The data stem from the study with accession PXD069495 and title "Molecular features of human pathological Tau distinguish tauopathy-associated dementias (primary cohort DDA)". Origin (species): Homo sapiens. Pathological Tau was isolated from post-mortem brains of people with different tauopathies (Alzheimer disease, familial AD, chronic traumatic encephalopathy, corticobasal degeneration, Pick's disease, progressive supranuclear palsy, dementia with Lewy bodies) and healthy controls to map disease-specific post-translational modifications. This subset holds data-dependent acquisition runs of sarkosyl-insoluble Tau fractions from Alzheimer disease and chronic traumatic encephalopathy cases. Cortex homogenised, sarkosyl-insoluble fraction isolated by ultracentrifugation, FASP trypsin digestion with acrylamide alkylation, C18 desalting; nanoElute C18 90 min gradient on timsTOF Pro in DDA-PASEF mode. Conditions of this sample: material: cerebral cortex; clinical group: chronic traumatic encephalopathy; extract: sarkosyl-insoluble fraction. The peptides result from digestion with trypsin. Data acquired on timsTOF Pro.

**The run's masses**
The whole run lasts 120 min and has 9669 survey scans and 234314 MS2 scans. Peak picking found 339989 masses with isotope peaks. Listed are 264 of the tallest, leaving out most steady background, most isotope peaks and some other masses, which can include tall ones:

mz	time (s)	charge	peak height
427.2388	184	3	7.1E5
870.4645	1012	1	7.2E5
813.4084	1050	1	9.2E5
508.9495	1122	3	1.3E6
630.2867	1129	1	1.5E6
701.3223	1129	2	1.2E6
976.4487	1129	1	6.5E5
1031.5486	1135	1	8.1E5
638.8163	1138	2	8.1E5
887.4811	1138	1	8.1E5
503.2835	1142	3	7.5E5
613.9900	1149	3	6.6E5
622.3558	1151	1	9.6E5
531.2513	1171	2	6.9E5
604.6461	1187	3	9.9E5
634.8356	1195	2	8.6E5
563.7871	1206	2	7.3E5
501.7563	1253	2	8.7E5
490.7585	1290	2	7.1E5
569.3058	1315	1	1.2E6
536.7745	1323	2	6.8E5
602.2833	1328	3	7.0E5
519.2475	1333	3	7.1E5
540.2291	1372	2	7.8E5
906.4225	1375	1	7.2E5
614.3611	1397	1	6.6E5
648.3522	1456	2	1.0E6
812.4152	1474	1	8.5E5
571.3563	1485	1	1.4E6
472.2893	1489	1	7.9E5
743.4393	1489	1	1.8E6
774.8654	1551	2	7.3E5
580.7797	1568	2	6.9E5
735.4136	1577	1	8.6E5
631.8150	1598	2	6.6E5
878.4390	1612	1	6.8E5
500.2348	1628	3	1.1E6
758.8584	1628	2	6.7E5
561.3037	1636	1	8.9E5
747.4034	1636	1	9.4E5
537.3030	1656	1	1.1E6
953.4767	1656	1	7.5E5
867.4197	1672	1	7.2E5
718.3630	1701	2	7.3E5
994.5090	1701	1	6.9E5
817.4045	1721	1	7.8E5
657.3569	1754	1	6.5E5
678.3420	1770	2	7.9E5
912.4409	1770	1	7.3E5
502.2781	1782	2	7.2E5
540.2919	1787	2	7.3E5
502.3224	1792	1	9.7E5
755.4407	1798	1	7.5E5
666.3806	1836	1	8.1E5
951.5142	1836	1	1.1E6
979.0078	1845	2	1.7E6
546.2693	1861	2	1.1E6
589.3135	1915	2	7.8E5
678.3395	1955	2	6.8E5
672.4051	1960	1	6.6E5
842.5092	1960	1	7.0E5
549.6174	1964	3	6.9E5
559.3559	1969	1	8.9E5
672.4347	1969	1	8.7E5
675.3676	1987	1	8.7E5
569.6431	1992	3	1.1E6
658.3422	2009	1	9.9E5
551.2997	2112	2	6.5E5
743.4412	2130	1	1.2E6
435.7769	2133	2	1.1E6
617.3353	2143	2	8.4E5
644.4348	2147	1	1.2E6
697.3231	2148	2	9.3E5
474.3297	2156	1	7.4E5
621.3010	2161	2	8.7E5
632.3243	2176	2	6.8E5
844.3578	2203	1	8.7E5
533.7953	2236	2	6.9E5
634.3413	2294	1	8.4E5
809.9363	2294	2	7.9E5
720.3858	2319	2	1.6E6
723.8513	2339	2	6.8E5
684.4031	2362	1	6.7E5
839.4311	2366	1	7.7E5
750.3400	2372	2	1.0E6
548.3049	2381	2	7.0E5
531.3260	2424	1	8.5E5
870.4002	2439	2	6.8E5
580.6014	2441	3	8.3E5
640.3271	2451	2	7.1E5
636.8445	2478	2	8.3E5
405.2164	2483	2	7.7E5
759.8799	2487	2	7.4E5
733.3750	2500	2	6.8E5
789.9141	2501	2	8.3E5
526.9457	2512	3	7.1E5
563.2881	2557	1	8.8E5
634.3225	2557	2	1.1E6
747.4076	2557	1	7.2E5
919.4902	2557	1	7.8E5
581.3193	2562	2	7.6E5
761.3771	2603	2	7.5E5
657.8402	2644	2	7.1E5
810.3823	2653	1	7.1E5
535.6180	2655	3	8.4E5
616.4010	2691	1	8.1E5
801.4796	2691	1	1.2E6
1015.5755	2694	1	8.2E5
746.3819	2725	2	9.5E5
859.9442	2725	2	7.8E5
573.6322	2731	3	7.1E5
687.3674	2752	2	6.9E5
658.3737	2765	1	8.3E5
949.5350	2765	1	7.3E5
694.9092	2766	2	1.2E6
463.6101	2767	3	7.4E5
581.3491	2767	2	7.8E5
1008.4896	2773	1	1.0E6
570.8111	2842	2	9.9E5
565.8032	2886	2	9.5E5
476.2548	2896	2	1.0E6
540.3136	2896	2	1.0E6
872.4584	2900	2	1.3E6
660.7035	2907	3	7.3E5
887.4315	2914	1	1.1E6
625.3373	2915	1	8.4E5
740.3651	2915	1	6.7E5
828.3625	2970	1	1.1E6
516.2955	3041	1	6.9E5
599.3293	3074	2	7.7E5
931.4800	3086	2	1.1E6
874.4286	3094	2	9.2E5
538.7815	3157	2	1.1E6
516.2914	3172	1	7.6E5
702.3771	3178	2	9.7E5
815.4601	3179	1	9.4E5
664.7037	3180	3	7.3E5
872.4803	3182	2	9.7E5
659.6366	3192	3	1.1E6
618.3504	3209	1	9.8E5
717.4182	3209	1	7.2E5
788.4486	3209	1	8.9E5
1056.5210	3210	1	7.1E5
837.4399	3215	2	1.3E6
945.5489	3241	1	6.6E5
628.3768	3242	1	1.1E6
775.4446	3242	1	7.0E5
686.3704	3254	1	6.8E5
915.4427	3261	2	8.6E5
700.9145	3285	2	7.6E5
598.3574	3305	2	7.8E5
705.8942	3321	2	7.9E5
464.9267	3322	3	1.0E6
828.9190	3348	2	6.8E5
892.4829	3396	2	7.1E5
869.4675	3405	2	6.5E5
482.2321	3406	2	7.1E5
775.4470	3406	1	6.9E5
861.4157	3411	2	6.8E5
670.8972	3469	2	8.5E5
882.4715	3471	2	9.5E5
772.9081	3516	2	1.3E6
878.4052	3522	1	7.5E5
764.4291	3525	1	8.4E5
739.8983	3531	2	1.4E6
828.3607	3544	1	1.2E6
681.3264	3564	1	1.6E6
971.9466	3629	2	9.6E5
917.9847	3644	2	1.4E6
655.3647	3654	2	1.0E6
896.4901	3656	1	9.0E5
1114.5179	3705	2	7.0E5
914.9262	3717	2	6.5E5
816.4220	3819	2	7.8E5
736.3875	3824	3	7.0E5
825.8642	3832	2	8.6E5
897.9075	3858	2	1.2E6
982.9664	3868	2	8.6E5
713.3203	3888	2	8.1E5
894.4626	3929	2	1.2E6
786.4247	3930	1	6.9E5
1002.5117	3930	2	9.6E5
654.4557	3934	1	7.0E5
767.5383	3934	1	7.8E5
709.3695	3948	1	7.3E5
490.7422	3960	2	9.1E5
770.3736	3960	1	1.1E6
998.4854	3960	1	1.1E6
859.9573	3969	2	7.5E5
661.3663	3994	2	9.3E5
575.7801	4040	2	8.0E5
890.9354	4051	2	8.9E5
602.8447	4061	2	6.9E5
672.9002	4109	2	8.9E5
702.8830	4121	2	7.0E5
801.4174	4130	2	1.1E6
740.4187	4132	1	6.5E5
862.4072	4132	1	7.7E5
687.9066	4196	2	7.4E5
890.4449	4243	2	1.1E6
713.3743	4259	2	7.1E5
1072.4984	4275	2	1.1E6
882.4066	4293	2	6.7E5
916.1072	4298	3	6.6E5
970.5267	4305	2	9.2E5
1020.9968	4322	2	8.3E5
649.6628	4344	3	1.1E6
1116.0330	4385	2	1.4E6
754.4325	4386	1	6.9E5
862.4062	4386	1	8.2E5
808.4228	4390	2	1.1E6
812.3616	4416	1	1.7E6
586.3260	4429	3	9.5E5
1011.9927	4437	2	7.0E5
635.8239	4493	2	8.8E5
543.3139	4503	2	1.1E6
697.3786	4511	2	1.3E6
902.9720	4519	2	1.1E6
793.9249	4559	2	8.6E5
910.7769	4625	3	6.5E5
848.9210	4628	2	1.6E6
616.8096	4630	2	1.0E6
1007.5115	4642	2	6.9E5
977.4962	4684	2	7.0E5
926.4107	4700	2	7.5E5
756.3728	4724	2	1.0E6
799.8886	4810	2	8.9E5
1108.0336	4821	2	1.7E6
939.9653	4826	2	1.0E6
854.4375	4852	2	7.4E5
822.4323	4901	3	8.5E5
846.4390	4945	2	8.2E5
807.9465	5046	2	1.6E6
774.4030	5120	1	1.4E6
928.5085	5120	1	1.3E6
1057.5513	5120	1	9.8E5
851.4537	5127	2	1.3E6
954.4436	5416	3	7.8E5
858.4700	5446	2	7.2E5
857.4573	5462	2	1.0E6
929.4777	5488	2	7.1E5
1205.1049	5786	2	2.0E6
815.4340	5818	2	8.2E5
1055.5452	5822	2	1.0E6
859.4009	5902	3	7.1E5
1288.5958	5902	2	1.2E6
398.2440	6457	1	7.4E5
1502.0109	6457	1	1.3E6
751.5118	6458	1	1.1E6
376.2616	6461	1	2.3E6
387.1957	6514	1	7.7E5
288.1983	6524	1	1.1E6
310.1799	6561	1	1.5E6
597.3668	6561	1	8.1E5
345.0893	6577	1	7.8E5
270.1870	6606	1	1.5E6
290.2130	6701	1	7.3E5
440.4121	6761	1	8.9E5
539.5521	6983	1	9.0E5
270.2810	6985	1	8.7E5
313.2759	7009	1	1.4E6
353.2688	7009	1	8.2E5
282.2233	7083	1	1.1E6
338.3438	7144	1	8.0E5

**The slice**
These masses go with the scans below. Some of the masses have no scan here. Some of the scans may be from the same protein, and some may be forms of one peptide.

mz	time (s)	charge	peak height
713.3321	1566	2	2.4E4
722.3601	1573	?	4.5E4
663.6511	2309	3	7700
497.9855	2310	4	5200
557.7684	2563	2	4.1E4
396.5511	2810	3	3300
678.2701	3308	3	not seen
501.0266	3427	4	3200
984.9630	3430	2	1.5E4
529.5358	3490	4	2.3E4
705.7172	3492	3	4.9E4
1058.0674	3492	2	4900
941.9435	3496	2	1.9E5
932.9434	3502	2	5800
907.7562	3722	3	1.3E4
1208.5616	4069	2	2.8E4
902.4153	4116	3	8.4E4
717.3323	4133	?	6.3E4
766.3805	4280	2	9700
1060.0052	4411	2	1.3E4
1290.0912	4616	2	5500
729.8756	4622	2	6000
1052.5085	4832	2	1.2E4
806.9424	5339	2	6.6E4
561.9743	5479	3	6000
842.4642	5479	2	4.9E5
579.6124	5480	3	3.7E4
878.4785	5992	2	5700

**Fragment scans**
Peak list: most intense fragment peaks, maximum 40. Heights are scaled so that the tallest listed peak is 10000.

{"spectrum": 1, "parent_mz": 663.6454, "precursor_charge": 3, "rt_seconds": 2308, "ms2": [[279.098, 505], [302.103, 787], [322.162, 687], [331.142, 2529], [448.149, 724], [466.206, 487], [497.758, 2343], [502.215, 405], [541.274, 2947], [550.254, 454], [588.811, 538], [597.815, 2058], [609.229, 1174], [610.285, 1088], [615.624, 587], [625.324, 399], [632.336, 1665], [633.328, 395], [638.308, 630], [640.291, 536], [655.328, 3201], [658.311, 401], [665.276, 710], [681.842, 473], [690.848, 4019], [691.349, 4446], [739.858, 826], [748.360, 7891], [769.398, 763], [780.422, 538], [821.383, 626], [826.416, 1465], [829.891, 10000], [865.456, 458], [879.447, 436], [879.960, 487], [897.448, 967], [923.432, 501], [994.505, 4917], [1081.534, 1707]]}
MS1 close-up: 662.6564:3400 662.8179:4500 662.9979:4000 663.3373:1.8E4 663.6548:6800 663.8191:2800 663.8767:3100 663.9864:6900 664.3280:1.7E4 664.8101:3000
Likeliest peptide: SGWYDADLSPAGHEEAKR (0.99)
Annotated peaks: 279.098 is internal YD, 331.142 is b3, 497.758 is y9 2+, 541.274 is y10 2+, 588.811 is y11-H2O 2+, 597.815 is y11 2+, 609.229 is b5, 615.624 is y16 3+, 632.336 is y5, 655.328 is y12 2+, 681.842 is y13-H2O 2+, 690.848 is y13 2+, 691.349 is y13 2+ isotope, 748.360 is y14 2+, 769.398 is y6, 821.383 is y15-NH3 2+, 826.416 is y7, 829.891 is y15 2+, 879.447 is y8-H2O, 897.448 is y8, 994.505 is y9, 1081.534 is y10

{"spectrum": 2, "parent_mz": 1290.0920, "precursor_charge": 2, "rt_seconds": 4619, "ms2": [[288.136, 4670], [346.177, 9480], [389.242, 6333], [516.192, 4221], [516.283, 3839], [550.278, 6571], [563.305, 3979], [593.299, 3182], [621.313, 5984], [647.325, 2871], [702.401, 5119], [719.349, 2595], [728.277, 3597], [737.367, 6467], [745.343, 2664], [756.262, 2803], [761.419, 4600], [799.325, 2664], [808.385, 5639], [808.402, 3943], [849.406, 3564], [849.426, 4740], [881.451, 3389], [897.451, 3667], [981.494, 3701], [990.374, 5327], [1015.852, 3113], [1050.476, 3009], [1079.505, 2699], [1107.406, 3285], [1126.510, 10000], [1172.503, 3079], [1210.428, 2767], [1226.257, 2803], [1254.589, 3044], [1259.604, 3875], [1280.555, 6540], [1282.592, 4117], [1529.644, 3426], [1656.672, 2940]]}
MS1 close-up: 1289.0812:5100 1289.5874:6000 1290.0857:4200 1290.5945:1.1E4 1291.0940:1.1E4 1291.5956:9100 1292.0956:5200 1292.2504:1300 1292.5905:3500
Likeliest peptide: YYAEMC[+71.0371]ASPDQSDTALLEEELK via the M+2 peak (0.45)
Annotated peaks: 389.242 is y3, 647.325 is y5, 990.374 is b8, 1280.555 is precursor-NH3 2+

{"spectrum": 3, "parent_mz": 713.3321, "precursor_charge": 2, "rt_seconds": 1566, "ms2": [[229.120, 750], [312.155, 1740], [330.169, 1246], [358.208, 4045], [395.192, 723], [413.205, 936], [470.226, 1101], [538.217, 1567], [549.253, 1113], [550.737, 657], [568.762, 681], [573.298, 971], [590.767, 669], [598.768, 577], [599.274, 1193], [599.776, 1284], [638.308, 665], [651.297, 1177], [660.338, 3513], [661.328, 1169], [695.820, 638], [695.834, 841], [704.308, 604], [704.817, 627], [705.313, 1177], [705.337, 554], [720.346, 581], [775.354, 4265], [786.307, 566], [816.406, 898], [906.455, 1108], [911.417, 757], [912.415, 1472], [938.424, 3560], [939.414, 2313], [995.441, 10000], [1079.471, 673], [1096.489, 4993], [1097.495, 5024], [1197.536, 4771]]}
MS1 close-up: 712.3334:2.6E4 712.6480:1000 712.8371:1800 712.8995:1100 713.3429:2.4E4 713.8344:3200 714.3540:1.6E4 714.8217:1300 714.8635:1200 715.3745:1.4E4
Likeliest peptide: no peptide assigned

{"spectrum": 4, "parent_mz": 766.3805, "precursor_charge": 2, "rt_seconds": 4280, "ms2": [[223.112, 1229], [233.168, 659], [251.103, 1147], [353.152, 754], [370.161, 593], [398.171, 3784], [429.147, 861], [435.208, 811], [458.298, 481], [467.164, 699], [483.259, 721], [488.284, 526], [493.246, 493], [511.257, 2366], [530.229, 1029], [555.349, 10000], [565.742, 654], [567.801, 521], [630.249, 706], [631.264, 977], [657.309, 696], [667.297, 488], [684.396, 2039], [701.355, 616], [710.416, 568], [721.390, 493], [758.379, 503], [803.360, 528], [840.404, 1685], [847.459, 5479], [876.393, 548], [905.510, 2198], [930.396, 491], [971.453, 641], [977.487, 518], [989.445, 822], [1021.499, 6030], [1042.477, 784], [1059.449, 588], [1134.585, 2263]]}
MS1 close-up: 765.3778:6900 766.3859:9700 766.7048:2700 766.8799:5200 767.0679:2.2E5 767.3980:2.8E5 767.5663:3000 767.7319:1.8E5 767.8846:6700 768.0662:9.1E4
Likeliest peptide: SYFLC[+71.0371]YEPPTIK (0.99)
Annotated peaks: 223.112 is a2, 251.103 is b2, 398.171 is b3, 435.208 is internal FLC[+71.0371], 458.298 is y4, 467.164 is internal C[+71.0371]YE, 483.259 is a4, 493.246 is b4-H2O, 511.257 is b4, 555.349 is y5, 567.801 is y9 2+, 667.297 is b5-H2O, 684.396 is y6, 847.459 is y7, 1021.499 is y8, 1134.585 is y9

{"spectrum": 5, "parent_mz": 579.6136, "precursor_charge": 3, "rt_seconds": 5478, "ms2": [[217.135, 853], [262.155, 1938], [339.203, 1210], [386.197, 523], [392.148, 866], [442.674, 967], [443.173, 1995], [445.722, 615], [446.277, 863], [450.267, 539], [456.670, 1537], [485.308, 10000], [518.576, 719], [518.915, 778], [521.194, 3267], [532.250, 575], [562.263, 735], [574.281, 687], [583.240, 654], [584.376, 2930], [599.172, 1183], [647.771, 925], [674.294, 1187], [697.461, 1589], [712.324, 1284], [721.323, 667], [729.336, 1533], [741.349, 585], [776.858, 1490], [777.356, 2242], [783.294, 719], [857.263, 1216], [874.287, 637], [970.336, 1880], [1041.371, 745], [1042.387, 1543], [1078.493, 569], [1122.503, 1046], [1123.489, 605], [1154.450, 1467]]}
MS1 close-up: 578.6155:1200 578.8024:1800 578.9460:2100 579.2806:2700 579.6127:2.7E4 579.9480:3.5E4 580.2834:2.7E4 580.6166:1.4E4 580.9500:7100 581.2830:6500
Likeliest peptide: ALPFWNEEIVPQIK plus an iron(III) ion in place of three protons (+52.911 Da), site not determined (0.40)
Annotated peaks: 339.203 is internal PQI, 485.308 is y4, 584.376 is y5, 697.461 is y6, 776.858 is y12 2+, 777.356 is y12 2+ isotope, 1122.503 is y9

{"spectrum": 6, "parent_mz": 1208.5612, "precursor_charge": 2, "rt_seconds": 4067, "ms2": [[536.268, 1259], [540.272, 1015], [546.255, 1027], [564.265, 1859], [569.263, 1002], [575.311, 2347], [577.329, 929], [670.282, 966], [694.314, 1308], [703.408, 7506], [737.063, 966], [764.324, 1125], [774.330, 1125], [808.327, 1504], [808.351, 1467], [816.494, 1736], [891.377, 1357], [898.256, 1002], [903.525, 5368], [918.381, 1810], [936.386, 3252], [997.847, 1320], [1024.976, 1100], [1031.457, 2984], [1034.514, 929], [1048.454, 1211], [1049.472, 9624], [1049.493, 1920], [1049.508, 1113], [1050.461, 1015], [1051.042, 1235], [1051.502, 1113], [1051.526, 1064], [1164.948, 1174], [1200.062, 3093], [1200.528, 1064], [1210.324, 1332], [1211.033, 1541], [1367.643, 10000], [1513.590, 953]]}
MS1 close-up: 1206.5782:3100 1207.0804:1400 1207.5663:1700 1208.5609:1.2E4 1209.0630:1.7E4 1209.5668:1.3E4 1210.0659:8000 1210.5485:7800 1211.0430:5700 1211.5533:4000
Likeliest peptide: YADLTEDQLPSC[+47.9847]ESLKDTIAR (0.35)
Annotated peaks: 536.268 is a5, 546.255 is b5-H2O, 564.265 is b5, 575.311 is y5, 703.408 is y6, 808.327 is b7, 816.494 is y7, 903.525 is y8, 918.381 is b8-H2O, 936.386 is b8, 1024.976 is y18-H2O 2+, 1031.457 is b9-H2O, 1049.472 is b9, 1200.062 is precursor-NH3 2+, 1367.643 is y12, 1513.590 is b13

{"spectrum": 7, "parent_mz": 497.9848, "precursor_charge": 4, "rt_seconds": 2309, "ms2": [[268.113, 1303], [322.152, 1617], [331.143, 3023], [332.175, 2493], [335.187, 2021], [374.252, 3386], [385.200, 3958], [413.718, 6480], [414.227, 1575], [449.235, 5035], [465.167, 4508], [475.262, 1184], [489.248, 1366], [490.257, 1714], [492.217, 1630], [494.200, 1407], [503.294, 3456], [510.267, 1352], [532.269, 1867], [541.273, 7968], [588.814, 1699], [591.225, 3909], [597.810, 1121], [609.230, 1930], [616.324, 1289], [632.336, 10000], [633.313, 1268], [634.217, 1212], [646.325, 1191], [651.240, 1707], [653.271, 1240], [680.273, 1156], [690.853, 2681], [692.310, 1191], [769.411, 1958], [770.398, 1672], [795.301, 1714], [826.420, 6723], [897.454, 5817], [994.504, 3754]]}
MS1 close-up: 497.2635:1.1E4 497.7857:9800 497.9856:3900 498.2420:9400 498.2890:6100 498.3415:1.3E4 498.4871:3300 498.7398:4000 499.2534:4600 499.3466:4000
Same neutral mass as scan 1, at another charge and at about the same time. Recurring here: scan 1's b5, y5, y7, y8, y9, y10 2+, y11 2+ and y13 2+.
Likeliest peptide: SGWYDADLSPAGHEEAKR (0.99)
Annotated peaks: 331.143 is b3, 332.175 is y9 3+, 374.252 is y3, 385.200 is y6 2+, 413.718 is y7 2+, 449.235 is y8 2+, 489.248 is y9-NH3 2+, 494.200 is b4, 503.294 is y4, 532.269 is y10-H2O 2+, 541.273 is y10 2+, 588.814 is y11-H2O 2+, 591.225 is b5-H2O, 597.810 is y11 2+, 609.230 is b5, 632.336 is y5, 646.325 is y12-H2O 2+, 680.273 is b6, 690.853 is y13 2+, 795.301 is b7, 826.420 is y7, 897.454 is y8, 994.504 is y9

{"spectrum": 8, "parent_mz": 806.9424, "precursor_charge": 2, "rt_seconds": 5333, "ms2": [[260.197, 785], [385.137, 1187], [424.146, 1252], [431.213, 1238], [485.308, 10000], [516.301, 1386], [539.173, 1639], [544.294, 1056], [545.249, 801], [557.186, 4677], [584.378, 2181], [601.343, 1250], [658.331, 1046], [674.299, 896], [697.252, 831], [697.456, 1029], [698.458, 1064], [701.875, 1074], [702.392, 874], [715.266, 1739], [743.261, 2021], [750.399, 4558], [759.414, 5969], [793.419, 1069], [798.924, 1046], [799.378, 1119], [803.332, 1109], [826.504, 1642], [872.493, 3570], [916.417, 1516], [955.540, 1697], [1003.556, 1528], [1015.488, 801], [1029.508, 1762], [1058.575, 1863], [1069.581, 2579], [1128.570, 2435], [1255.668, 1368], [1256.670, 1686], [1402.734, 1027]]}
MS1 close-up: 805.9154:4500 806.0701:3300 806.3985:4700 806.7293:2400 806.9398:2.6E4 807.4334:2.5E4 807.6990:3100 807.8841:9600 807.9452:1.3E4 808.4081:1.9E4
Likeliest peptide: LPFWNEEIVPQIK (0.99)
Annotated peaks: 260.197 is y2, 485.308 is y4, 544.294 is b4, 545.249 is internal PFWN, 584.378 is y5, 658.331 is b5, 697.456 is y6, 701.875 is y11 2+, 750.399 is y12 2+, 803.332 is internal PFWNEE, 826.504 is y7, 916.417 is b7, 955.540 is y8, 1029.508 is b8, 1069.581 is y9, 1128.570 is b9, 1255.668 is y10, 1256.670 is y10 isotope, 1402.734 is y11

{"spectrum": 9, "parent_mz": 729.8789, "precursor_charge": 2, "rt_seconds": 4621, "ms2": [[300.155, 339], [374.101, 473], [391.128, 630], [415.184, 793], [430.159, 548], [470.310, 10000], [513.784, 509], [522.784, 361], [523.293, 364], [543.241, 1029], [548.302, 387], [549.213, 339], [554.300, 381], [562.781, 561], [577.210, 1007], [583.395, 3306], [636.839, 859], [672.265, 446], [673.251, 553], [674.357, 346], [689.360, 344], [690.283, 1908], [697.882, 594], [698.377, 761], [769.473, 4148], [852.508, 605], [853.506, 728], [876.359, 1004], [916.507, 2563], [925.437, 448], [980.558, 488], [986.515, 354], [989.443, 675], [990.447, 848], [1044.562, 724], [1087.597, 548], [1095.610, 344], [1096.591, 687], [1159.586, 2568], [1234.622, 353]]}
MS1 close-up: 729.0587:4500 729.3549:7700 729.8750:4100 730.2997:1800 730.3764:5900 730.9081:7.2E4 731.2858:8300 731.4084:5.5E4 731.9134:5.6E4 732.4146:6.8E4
Likeliest peptide: DAIDQM[+15.9949]WLPVVR (0.99)
Annotated peaks: 300.155 is b3, 391.128 is internal DQM[+15.9949], 415.184 is b4, 470.310 is y4, 522.784 is y8 2+, 543.241 is b5, 577.210 is internal DQM[+15.9949]W, 583.395 is y5, 636.839 is y10 2+, 672.265 is b6-H2O, 673.251 is b6-NH3, 690.283 is b6, 769.473 is y6, 852.508 is y7-CH4SO, 876.359 is b7, 916.507 is y7, 925.437 is b8-CH4SO, 989.443 is b8, 1044.562 is y8, 1159.586 is y9

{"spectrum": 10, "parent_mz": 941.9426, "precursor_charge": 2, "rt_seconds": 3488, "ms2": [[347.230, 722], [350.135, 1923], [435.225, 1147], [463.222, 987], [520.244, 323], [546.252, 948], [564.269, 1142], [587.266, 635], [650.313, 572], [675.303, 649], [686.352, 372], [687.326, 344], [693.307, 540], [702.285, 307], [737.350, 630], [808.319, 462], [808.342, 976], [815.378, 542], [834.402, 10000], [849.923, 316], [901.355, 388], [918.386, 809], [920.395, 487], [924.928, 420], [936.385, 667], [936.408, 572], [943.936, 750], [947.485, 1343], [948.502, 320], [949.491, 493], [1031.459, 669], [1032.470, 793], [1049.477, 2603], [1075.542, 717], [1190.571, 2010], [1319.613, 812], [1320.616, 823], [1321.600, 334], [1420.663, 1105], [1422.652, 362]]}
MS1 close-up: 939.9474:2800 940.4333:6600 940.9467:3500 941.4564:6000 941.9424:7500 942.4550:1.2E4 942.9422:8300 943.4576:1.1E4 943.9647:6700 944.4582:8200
Likeliest peptide: YADLTEDQLPSC[+71.0371]ESLK (0.99)
Annotated peaks: 347.230 is y3, 350.135 is b3, 435.225 is a4, 463.222 is b4, 546.252 is b5-H2O, 564.269 is b5, 650.313 is y5, 675.303 is b6-H2O, 693.307 is b6, 737.350 is y6, 808.342 is b7, 834.402 is y7, 918.386 is b8-H2O, 936.385 is b8, 947.485 is y8, 1031.459 is b9-H2O, 1032.470 is b9-H2O isotope, 1049.477 is b9, 1075.542 is y9, 1190.571 is y10, 1319.613 is y11, 1320.616 is y11 isotope, 1420.663 is y12

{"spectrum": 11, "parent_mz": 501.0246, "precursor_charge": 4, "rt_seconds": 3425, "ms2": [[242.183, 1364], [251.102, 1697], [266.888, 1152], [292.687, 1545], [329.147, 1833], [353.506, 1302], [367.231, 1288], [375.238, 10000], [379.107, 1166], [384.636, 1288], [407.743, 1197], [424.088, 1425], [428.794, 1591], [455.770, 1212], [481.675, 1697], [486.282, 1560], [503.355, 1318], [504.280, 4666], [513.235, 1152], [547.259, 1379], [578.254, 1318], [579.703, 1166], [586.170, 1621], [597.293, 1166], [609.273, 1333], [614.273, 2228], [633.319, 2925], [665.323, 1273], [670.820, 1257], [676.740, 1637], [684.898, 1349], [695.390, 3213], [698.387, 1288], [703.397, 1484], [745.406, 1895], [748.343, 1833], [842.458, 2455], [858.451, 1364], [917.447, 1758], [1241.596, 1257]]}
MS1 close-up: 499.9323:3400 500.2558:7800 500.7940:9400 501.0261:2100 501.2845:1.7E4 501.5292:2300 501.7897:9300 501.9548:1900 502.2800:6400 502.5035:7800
Likeliest peptide: LKPIKPMQFLGDEETVR (0.90)
Annotated peaks: 242.183 is b2, 375.238 is y3, 504.280 is y4, 597.293 is y10 2+, 633.319 is y5, 684.898 is b12 2+, 695.390 is internal PIKPMQ, 748.343 is y6

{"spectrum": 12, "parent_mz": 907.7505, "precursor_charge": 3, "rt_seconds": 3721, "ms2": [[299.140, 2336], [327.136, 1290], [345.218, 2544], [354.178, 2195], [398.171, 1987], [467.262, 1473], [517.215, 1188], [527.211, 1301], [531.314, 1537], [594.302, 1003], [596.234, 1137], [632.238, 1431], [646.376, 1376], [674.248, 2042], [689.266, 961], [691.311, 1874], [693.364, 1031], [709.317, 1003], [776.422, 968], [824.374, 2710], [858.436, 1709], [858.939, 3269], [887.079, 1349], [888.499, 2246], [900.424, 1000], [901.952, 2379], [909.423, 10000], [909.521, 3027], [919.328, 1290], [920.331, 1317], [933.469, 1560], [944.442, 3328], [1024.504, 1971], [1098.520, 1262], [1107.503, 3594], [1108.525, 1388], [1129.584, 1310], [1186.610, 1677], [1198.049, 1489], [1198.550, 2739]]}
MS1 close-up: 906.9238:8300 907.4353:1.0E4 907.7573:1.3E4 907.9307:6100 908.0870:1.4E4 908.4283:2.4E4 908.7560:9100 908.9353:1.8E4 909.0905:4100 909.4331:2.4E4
Likeliest peptide: YYAEM[+15.9949]C[+71.0371]ASPDQSDTALLEEELKK (0.90)
Annotated peaks: 299.140 is a2, 327.136 is b2, 398.171 is b3, 527.211 is b4, 646.376 is y5, 674.248 is b5, 858.436 is y15 2+, 858.939 is y15 2+ isotope, 888.499 is y7, 901.952 is y16 2+, 919.328 is b7, 920.331 is b7 isotope, 1024.504 is y18 2+, 1198.049 is y21 2+, 1198.550 is y21 2+ isotope

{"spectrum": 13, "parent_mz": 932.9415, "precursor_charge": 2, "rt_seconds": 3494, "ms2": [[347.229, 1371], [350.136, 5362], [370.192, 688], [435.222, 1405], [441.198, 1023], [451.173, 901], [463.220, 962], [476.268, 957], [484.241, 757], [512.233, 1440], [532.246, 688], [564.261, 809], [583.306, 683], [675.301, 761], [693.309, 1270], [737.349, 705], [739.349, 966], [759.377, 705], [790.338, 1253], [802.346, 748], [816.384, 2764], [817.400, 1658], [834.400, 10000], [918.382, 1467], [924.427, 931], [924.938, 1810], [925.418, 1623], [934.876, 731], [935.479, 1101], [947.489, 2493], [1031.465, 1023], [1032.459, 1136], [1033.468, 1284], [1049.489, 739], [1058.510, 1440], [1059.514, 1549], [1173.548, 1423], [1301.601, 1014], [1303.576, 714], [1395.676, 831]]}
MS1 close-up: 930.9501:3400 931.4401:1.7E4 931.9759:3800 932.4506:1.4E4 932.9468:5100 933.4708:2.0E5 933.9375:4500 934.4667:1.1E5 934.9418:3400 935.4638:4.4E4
Compared with scan 10, the neutral mass is about 18.00 Da lighter. The peaks in common include that scan's b3, b4, b5, b6, y3, y6, y7 and y8. Moved by the same mass: that scan's b8 to 918.382, b9 to 1031.465, y11 to 1301.601.
Likeliest peptide: YADLTED[-18.0106]QLPSC[+71.0371]ESLK (0.70) or YADLTE[-18.0106]DQLPSC[+71.0371]ESLK (0.15)
Annotated peaks, assuming the first: 347.229 is y3, 350.136 is b3, 435.222 is a4, 441.198 is internal LTED[-18.0106], 463.220 is b4, 476.268 is y4, 564.261 is b5, 675.301 is b6-H2O, 693.309 is b6, 737.349 is y6, 816.384 is y7-H2O, 834.400 is y7, 918.382 is b8, 924.427 is precursor-NH3 2+, 947.489 is y8, 1031.465 is b9, 1058.510 is y9-NH3, 1059.514 is y9-NH3 isotope, 1301.601 is y11

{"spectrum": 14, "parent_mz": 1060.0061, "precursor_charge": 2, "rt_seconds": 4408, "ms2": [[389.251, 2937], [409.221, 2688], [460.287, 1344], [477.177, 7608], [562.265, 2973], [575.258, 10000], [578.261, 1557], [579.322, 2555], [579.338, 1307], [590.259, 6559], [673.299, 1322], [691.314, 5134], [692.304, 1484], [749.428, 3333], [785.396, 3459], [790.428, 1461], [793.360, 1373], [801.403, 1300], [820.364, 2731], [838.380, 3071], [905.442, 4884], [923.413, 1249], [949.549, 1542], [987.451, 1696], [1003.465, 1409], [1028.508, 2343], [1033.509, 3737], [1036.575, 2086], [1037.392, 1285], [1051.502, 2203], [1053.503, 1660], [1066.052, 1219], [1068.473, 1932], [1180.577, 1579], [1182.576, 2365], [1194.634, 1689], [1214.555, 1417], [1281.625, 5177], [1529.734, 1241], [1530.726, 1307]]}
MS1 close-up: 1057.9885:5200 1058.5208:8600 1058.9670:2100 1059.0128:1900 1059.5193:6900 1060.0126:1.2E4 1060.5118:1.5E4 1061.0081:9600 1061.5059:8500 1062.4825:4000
Likeliest peptide: NSQM[+15.9949]ITFTFQN[+0.9840]GC[+71.0371]VATLR (0.99)
Annotated peaks: 389.251 is y3, 460.287 is y4, 477.177 is b4, 562.265 is a5, 590.259 is b5, 673.299 is b6-H2O, 691.314 is b6, 790.428 is y7, 820.364 is b7-H2O, 838.380 is b7, 905.442 is y8, 1033.509 is y9, 1051.502 is precursor-NH3 2+, 1068.473 is b9-H2O, 1180.577 is y10, 1214.555 is b10, 1281.625 is y11, 1529.734 is y13, 1530.726 is y13 isotope

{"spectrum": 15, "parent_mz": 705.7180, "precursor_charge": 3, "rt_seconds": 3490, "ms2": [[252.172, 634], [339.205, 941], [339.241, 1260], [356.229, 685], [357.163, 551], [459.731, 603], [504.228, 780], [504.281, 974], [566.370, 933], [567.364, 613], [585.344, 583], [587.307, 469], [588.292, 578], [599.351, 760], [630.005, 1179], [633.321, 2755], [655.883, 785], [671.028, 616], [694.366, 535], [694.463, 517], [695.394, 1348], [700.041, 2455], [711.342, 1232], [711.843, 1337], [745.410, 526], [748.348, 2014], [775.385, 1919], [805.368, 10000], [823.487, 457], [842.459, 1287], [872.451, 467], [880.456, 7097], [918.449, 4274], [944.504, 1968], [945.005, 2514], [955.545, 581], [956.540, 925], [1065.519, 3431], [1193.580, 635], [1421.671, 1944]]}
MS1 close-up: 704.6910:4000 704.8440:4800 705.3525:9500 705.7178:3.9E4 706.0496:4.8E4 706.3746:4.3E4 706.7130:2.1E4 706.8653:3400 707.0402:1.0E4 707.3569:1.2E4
Compared with scan 11, the neutral mass is about 114.06 Da heavier. Recurring here: scan 11's y4, y5 and y6.
Likeliest peptide: NLKPIKPMQFLGDEETVR (0.99)
Annotated peaks: 339.205 is b3-NH3, 339.241 is internal LKP, 356.229 is b3, 459.731 is y8 2+, 504.228 is internal PMQF, 504.281 is y4, 566.370 is b5, 587.307 is y15 3+, 588.292 is y10-H2O 2+, 599.351 is b10 2+, 630.005 is y16 3+, 633.321 is y5, 655.883 is b11 2+, 694.463 is b6, 695.394 is internal PIKPMQ, 700.041 is precursor-NH3 3+, 711.342 is y12 2+, 711.843 is y12 2+ isotope, 748.348 is y6, 775.385 is y13 2+, 805.368 is y7, 880.456 is y15 2+, 918.449 is y8, 944.504 is y16 2+, 945.005 is y16 2+ isotope, 1065.519 is y9, 1193.580 is y10, 1421.671 is y12

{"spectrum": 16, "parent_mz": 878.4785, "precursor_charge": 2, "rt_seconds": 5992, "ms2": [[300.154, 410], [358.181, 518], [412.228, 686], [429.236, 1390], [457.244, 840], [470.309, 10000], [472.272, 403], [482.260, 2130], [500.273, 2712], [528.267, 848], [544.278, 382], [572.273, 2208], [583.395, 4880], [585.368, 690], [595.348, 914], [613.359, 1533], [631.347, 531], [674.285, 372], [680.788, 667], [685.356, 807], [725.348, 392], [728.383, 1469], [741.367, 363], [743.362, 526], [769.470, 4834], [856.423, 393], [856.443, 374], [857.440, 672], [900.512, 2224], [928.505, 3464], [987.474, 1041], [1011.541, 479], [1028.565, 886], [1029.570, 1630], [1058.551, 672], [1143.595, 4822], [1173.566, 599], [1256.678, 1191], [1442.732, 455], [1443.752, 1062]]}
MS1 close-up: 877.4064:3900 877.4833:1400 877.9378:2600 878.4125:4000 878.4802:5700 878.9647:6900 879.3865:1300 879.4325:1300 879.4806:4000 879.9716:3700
Relative to scan 9, the neutral mass is about 297.20 Da heavier. The peaks in common include scan 9's y4, y5 and y6. Shifted by that mass: scan 9's b6 to 987.474 (b9 here), b7 to 1173.566 (b10 here).
Likeliest peptide: TVLDAIDQMWLPVVR (0.99)
Annotated peaks: 300.154 is internal LDA, 429.236 is b4, 470.309 is y4, 482.260 is b5-H2O, 500.273 is b5, 528.267 is internal MWLP, 583.395 is y5, 595.348 is b6-H2O, 613.359 is b6, 728.383 is b7, 769.470 is y6, 856.443 is b8, 900.512 is y7, 987.474 is b9, 1011.541 is y8-NH3, 1028.565 is y8, 1143.595 is y9, 1173.566 is b10, 1256.678 is y10, 1442.732 is y12

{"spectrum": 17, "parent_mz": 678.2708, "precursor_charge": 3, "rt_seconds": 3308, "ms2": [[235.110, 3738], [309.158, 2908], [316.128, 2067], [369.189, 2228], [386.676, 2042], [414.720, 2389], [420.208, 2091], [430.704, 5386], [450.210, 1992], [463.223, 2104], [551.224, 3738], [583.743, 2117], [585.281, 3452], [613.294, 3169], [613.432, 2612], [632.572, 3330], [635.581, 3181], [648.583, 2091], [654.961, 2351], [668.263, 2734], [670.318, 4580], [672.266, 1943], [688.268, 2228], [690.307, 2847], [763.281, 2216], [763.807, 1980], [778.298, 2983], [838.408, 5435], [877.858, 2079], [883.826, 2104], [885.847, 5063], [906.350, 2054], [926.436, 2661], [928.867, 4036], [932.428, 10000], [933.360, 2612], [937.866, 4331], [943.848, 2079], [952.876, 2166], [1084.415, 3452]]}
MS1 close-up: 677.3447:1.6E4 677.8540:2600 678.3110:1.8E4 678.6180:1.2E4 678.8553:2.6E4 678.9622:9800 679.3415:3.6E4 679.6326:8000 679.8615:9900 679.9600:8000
Likeliest peptide: FSGWYDADLSPAGHEEAK with an iron(III) ion in place of three protons (+52.911 Da); the site is not settled (0.40)
Annotated peaks: 235.110 is b2, 463.223 is y9 2+, 613.294 is y5, 670.318 is y6, 672.266 is precursor-H2O 3+, 778.298 is y14 2+, 838.408 is y8, 943.848 is b17 2+

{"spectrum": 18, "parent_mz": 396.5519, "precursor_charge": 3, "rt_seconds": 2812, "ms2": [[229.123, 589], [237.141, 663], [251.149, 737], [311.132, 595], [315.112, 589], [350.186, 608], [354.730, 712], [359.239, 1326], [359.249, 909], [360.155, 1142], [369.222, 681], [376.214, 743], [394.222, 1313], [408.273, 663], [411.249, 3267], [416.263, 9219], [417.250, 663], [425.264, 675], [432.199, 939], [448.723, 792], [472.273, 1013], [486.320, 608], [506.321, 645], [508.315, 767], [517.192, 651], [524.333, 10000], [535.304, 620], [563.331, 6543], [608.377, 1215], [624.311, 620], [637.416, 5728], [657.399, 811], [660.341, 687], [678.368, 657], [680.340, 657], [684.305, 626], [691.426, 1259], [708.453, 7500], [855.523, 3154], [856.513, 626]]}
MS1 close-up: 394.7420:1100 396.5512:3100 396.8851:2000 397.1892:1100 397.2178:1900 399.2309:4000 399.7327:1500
Likeliest peptide: C[+71.0371]GTFAILHVR (0.99)
Annotated peaks: 251.149 is internal LH, 315.112 is b3-H2O, 354.730 is y6 2+, 394.222 is y3-NH3, 411.249 is y3, 448.723 is b8-H2O 2+, 506.321 is y4-H2O, 524.333 is y4, 637.416 is y5, 691.426 is y6-NH3, 708.453 is y6, 855.523 is y7

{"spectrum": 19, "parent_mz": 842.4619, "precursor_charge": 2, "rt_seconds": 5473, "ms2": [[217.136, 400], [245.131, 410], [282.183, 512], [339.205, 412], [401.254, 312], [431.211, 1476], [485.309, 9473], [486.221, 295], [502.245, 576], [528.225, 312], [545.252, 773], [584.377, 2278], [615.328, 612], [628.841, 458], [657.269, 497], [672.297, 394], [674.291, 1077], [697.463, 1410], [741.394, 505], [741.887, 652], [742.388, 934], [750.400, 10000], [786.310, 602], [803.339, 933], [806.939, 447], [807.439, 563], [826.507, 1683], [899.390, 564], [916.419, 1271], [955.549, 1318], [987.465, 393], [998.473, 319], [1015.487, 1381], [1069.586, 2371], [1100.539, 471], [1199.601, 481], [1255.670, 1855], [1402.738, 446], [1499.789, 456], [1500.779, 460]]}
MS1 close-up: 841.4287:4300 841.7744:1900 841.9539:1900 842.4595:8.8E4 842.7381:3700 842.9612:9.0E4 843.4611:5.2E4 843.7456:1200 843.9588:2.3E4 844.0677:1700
Against scan 8, the neutral mass is about 71.04 Da heavier. Recurring here: that scan's y5, y6, y7, y8, y9, y10, y11 and y12 2+. Moved by the same mass: scan 8's b4 to 615.328 (b5 here), b7 to 987.465 (b8 here), b8 to 1100.539 (b9 here), b9 to 1199.601 (b10 here).
Likeliest peptide: ALPFWNEEIVPQIK (0.99)
Annotated peaks: 282.183 is b3, 339.205 is internal PQI, 431.211 is internal PFW, 485.309 is y4, 486.221 is internal NEEI, 545.252 is internal PFWN, 584.377 is y5, 615.328 is b5, 674.291 is internal PFWNE, 697.463 is y6, 741.394 is y12-H2O 2+, 741.887 is y12-NH3 2+, 742.388 is y12-NH3 2+ isotope, 750.400 is y12 2+, 803.339 is internal PFWNEE, 806.939 is y13 2+, 807.439 is y13 2+ isotope, 826.507 is y7, 955.549 is y8, 987.465 is b8, 1069.586 is y9, 1100.539 is b9, 1199.601 is b10, 1255.670 is y10, 1402.738 is y11, 1499.789 is y12, 1500.779 is y12 isotope

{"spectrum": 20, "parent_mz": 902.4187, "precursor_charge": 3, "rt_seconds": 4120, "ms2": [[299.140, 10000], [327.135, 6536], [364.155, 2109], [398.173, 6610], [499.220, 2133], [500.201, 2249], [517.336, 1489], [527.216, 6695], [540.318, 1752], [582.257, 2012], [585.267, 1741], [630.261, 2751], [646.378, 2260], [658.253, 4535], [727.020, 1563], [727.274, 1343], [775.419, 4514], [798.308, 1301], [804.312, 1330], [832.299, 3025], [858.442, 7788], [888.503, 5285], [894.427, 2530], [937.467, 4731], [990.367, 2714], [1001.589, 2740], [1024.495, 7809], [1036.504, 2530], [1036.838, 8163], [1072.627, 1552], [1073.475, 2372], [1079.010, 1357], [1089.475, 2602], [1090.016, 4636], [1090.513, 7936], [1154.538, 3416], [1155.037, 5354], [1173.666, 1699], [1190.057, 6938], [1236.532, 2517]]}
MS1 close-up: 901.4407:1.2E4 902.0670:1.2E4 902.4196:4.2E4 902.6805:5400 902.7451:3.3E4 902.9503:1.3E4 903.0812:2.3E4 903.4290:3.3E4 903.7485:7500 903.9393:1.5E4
Compared with scan 12, this peptide measures about 16.00 Da lighter. Shared peaks include that scan's b2, b3, b4, y5, y7, y15 2+ and y18 2+. Shifted by that mass, divided by the ion's charge: scan 12's b5 to 658.253, y21 2+ to 1190.057.
Likeliest peptide: YYAEMC[+71.0371]ASPDQSDTALLEEELKK (0.99)
Annotated peaks: 299.140 is a2, 327.135 is b2, 398.173 is b3, 499.220 is a4, 517.336 is y4, 527.216 is b4, 630.261 is a5, 646.378 is y5, 658.253 is b5, 775.419 is y6, 832.299 is b6, 858.442 is y15 2+, 888.503 is y7, 937.467 is y17 2+, 990.367 is b8, 1001.589 is y8, 1024.495 is y18 2+, 1072.627 is y9, 1090.016 is y19 2+, 1090.513 is y19 2+ isotope, 1154.538 is y20 2+, 1155.037 is y20 2+ isotope, 1173.666 is y10, 1190.057 is y21 2+

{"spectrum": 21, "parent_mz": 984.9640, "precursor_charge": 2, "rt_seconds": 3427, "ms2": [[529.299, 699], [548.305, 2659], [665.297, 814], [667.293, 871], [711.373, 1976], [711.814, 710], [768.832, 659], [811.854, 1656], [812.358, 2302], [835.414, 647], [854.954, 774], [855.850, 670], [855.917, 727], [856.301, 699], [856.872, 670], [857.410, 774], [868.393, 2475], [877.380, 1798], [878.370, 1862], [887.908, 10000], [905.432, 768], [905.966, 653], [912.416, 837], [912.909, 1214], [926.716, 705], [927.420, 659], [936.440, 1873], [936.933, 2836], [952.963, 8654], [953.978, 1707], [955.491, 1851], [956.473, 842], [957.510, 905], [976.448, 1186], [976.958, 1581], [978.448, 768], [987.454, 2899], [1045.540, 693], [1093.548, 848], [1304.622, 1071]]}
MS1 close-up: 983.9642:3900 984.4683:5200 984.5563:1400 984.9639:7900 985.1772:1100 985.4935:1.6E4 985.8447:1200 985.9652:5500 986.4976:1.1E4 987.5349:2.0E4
Likeliest peptide: PPPPM[+15.9949]EPDHPFYSNISK (0.85) or PPP[+15.9949]PMEPDHPFYSNISK (0.05) or PPPP[+15.9949]MEPDHPFYSNISK (0.05)
Annotated peaks, assuming the first: 548.305 is y5, 665.297 is b6, 711.373 is y6, 811.854 is b14 2+, 812.358 is b14 2+ isotope, 855.917 is y15-CH4SO 2+, 868.393 is b15 2+, 877.380 is b8, 887.908 is y15 2+, 927.420 is y16-H2O 2+, 936.440 is y16 2+, 936.933 is y16 2+ isotope, 952.963 is precursor-CH4SO 2+, 955.491 is y8, 976.448 is precursor-NH3 2+, 976.958 is precursor-NH3 2+ isotope, 1304.622 is y11

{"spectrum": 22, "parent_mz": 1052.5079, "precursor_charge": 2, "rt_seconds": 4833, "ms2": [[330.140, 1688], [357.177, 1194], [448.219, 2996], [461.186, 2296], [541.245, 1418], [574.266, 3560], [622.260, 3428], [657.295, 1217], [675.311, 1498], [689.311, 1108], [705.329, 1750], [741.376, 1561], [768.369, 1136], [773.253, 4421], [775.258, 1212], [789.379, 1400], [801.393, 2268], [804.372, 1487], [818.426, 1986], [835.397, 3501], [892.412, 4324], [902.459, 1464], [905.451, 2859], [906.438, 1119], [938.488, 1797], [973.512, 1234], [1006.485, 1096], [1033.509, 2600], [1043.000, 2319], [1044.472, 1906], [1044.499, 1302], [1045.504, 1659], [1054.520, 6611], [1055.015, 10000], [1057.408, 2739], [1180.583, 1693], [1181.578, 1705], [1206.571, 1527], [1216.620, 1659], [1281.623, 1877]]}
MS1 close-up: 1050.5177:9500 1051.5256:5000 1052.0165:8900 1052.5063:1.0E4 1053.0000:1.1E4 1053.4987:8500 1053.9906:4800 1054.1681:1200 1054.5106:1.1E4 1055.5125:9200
Likeliest peptide: unknown

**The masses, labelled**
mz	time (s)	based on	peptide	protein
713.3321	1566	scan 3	unassigned	-
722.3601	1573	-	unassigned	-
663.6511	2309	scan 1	SGWYDADLSPAGHEEAKR	PGAM1
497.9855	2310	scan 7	SGWYDADLSPAGHEEAKR	PGAM1
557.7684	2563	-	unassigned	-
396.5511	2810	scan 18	C[+71.0371]GTFAILHVR	PGM2L1
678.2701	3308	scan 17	FSGWYDADLSPAGHEEAK with an iron(III) ion in place of three protons (+52.911 Da) (unlocalised) (only a guess)	PGAM1, if the peptide is right
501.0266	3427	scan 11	LKPIKPMQFLGDEETVR	PGAM1
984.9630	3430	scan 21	PPPPM[+15.9949]EPDHPFYSNISK (site uncertain)	PGAM1 (or a close relative)
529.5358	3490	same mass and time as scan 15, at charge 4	NLKPIKPMQFLGDEETVR	PGAM1
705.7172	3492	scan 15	NLKPIKPMQFLGDEETVR	PGAM1
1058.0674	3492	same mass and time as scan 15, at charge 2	NLKPIKPMQFLGDEETVR	PGAM1
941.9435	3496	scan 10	YADLTEDQLPSC[+71.0371]ESLK	PGAM1
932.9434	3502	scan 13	YADLTED[-18.0106]QLPSC[+71.0371]ESLK (site uncertain)	PGAM1
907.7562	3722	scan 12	YYAEM[+15.9949]C[+71.0371]ASPDQSDTALLEEELKK	PGM2L1
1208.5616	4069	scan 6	YADLTEDQLPSC[+47.9847]ESLKDTIAR (only a guess)	PGAM1, if the peptide is right
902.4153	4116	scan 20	YYAEMC[+71.0371]ASPDQSDTALLEEELKK	PGM2L1
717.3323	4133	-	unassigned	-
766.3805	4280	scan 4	SYFLC[+71.0371]YEPPTIK	PGM2L1
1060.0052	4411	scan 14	NSQM[+15.9949]ITFTFQN[+0.9840]GC[+71.0371]VATLR	PGM2L1
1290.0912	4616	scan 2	YYAEMC[+71.0371]ASPDQSDTALLEEELK via the M+2 peak (only a guess)	PGM2L1, if the peptide is right
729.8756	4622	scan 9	DAIDQM[+15.9949]WLPVVR	PGAM1 (or a close relative)
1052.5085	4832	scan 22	unassigned	-
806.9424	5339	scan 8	LPFWNEEIVPQIK	PGAM1 (or a close relative)
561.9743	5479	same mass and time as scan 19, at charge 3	ALPFWNEEIVPQIK	PGAM1 (or a close relative)
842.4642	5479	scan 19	ALPFWNEEIVPQIK	PGAM1 (or a close relative)
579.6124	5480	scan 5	ALPFWNEEIVPQIK + an iron(III) ion in place of three protons (+52.911 Da) (site open) (only a guess)	PGAM1 (or a close relative), if the peptide is right
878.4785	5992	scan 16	TVLDAIDQMWLPVVR	PGAM1 (or a close relative)

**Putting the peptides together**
- Scans 1, 7, 8, 9, 10, 11, 13, 15, 16, 19 and 21: 9 peptides of Phosphoglycerate mutase 1 (PGAM1, P18669). These scans cover residues 23-40, 69-83, 122-138, 142-157, 163-176 and 223-240 of its 254 residues. 5 of the peptides could also come from a close relative. Scans 5, 6 and 17 may belong here too.
- Scans 4, 12, 14, 18 and 20: 4 peptides of Glucose 1,6-bisphosphate synthase (PGM2L1, Q6PCE3). These scans cover residues 490-501, 520-529, 551-568 and 578-600 of its 622 residues. Scan 2 may belong here too.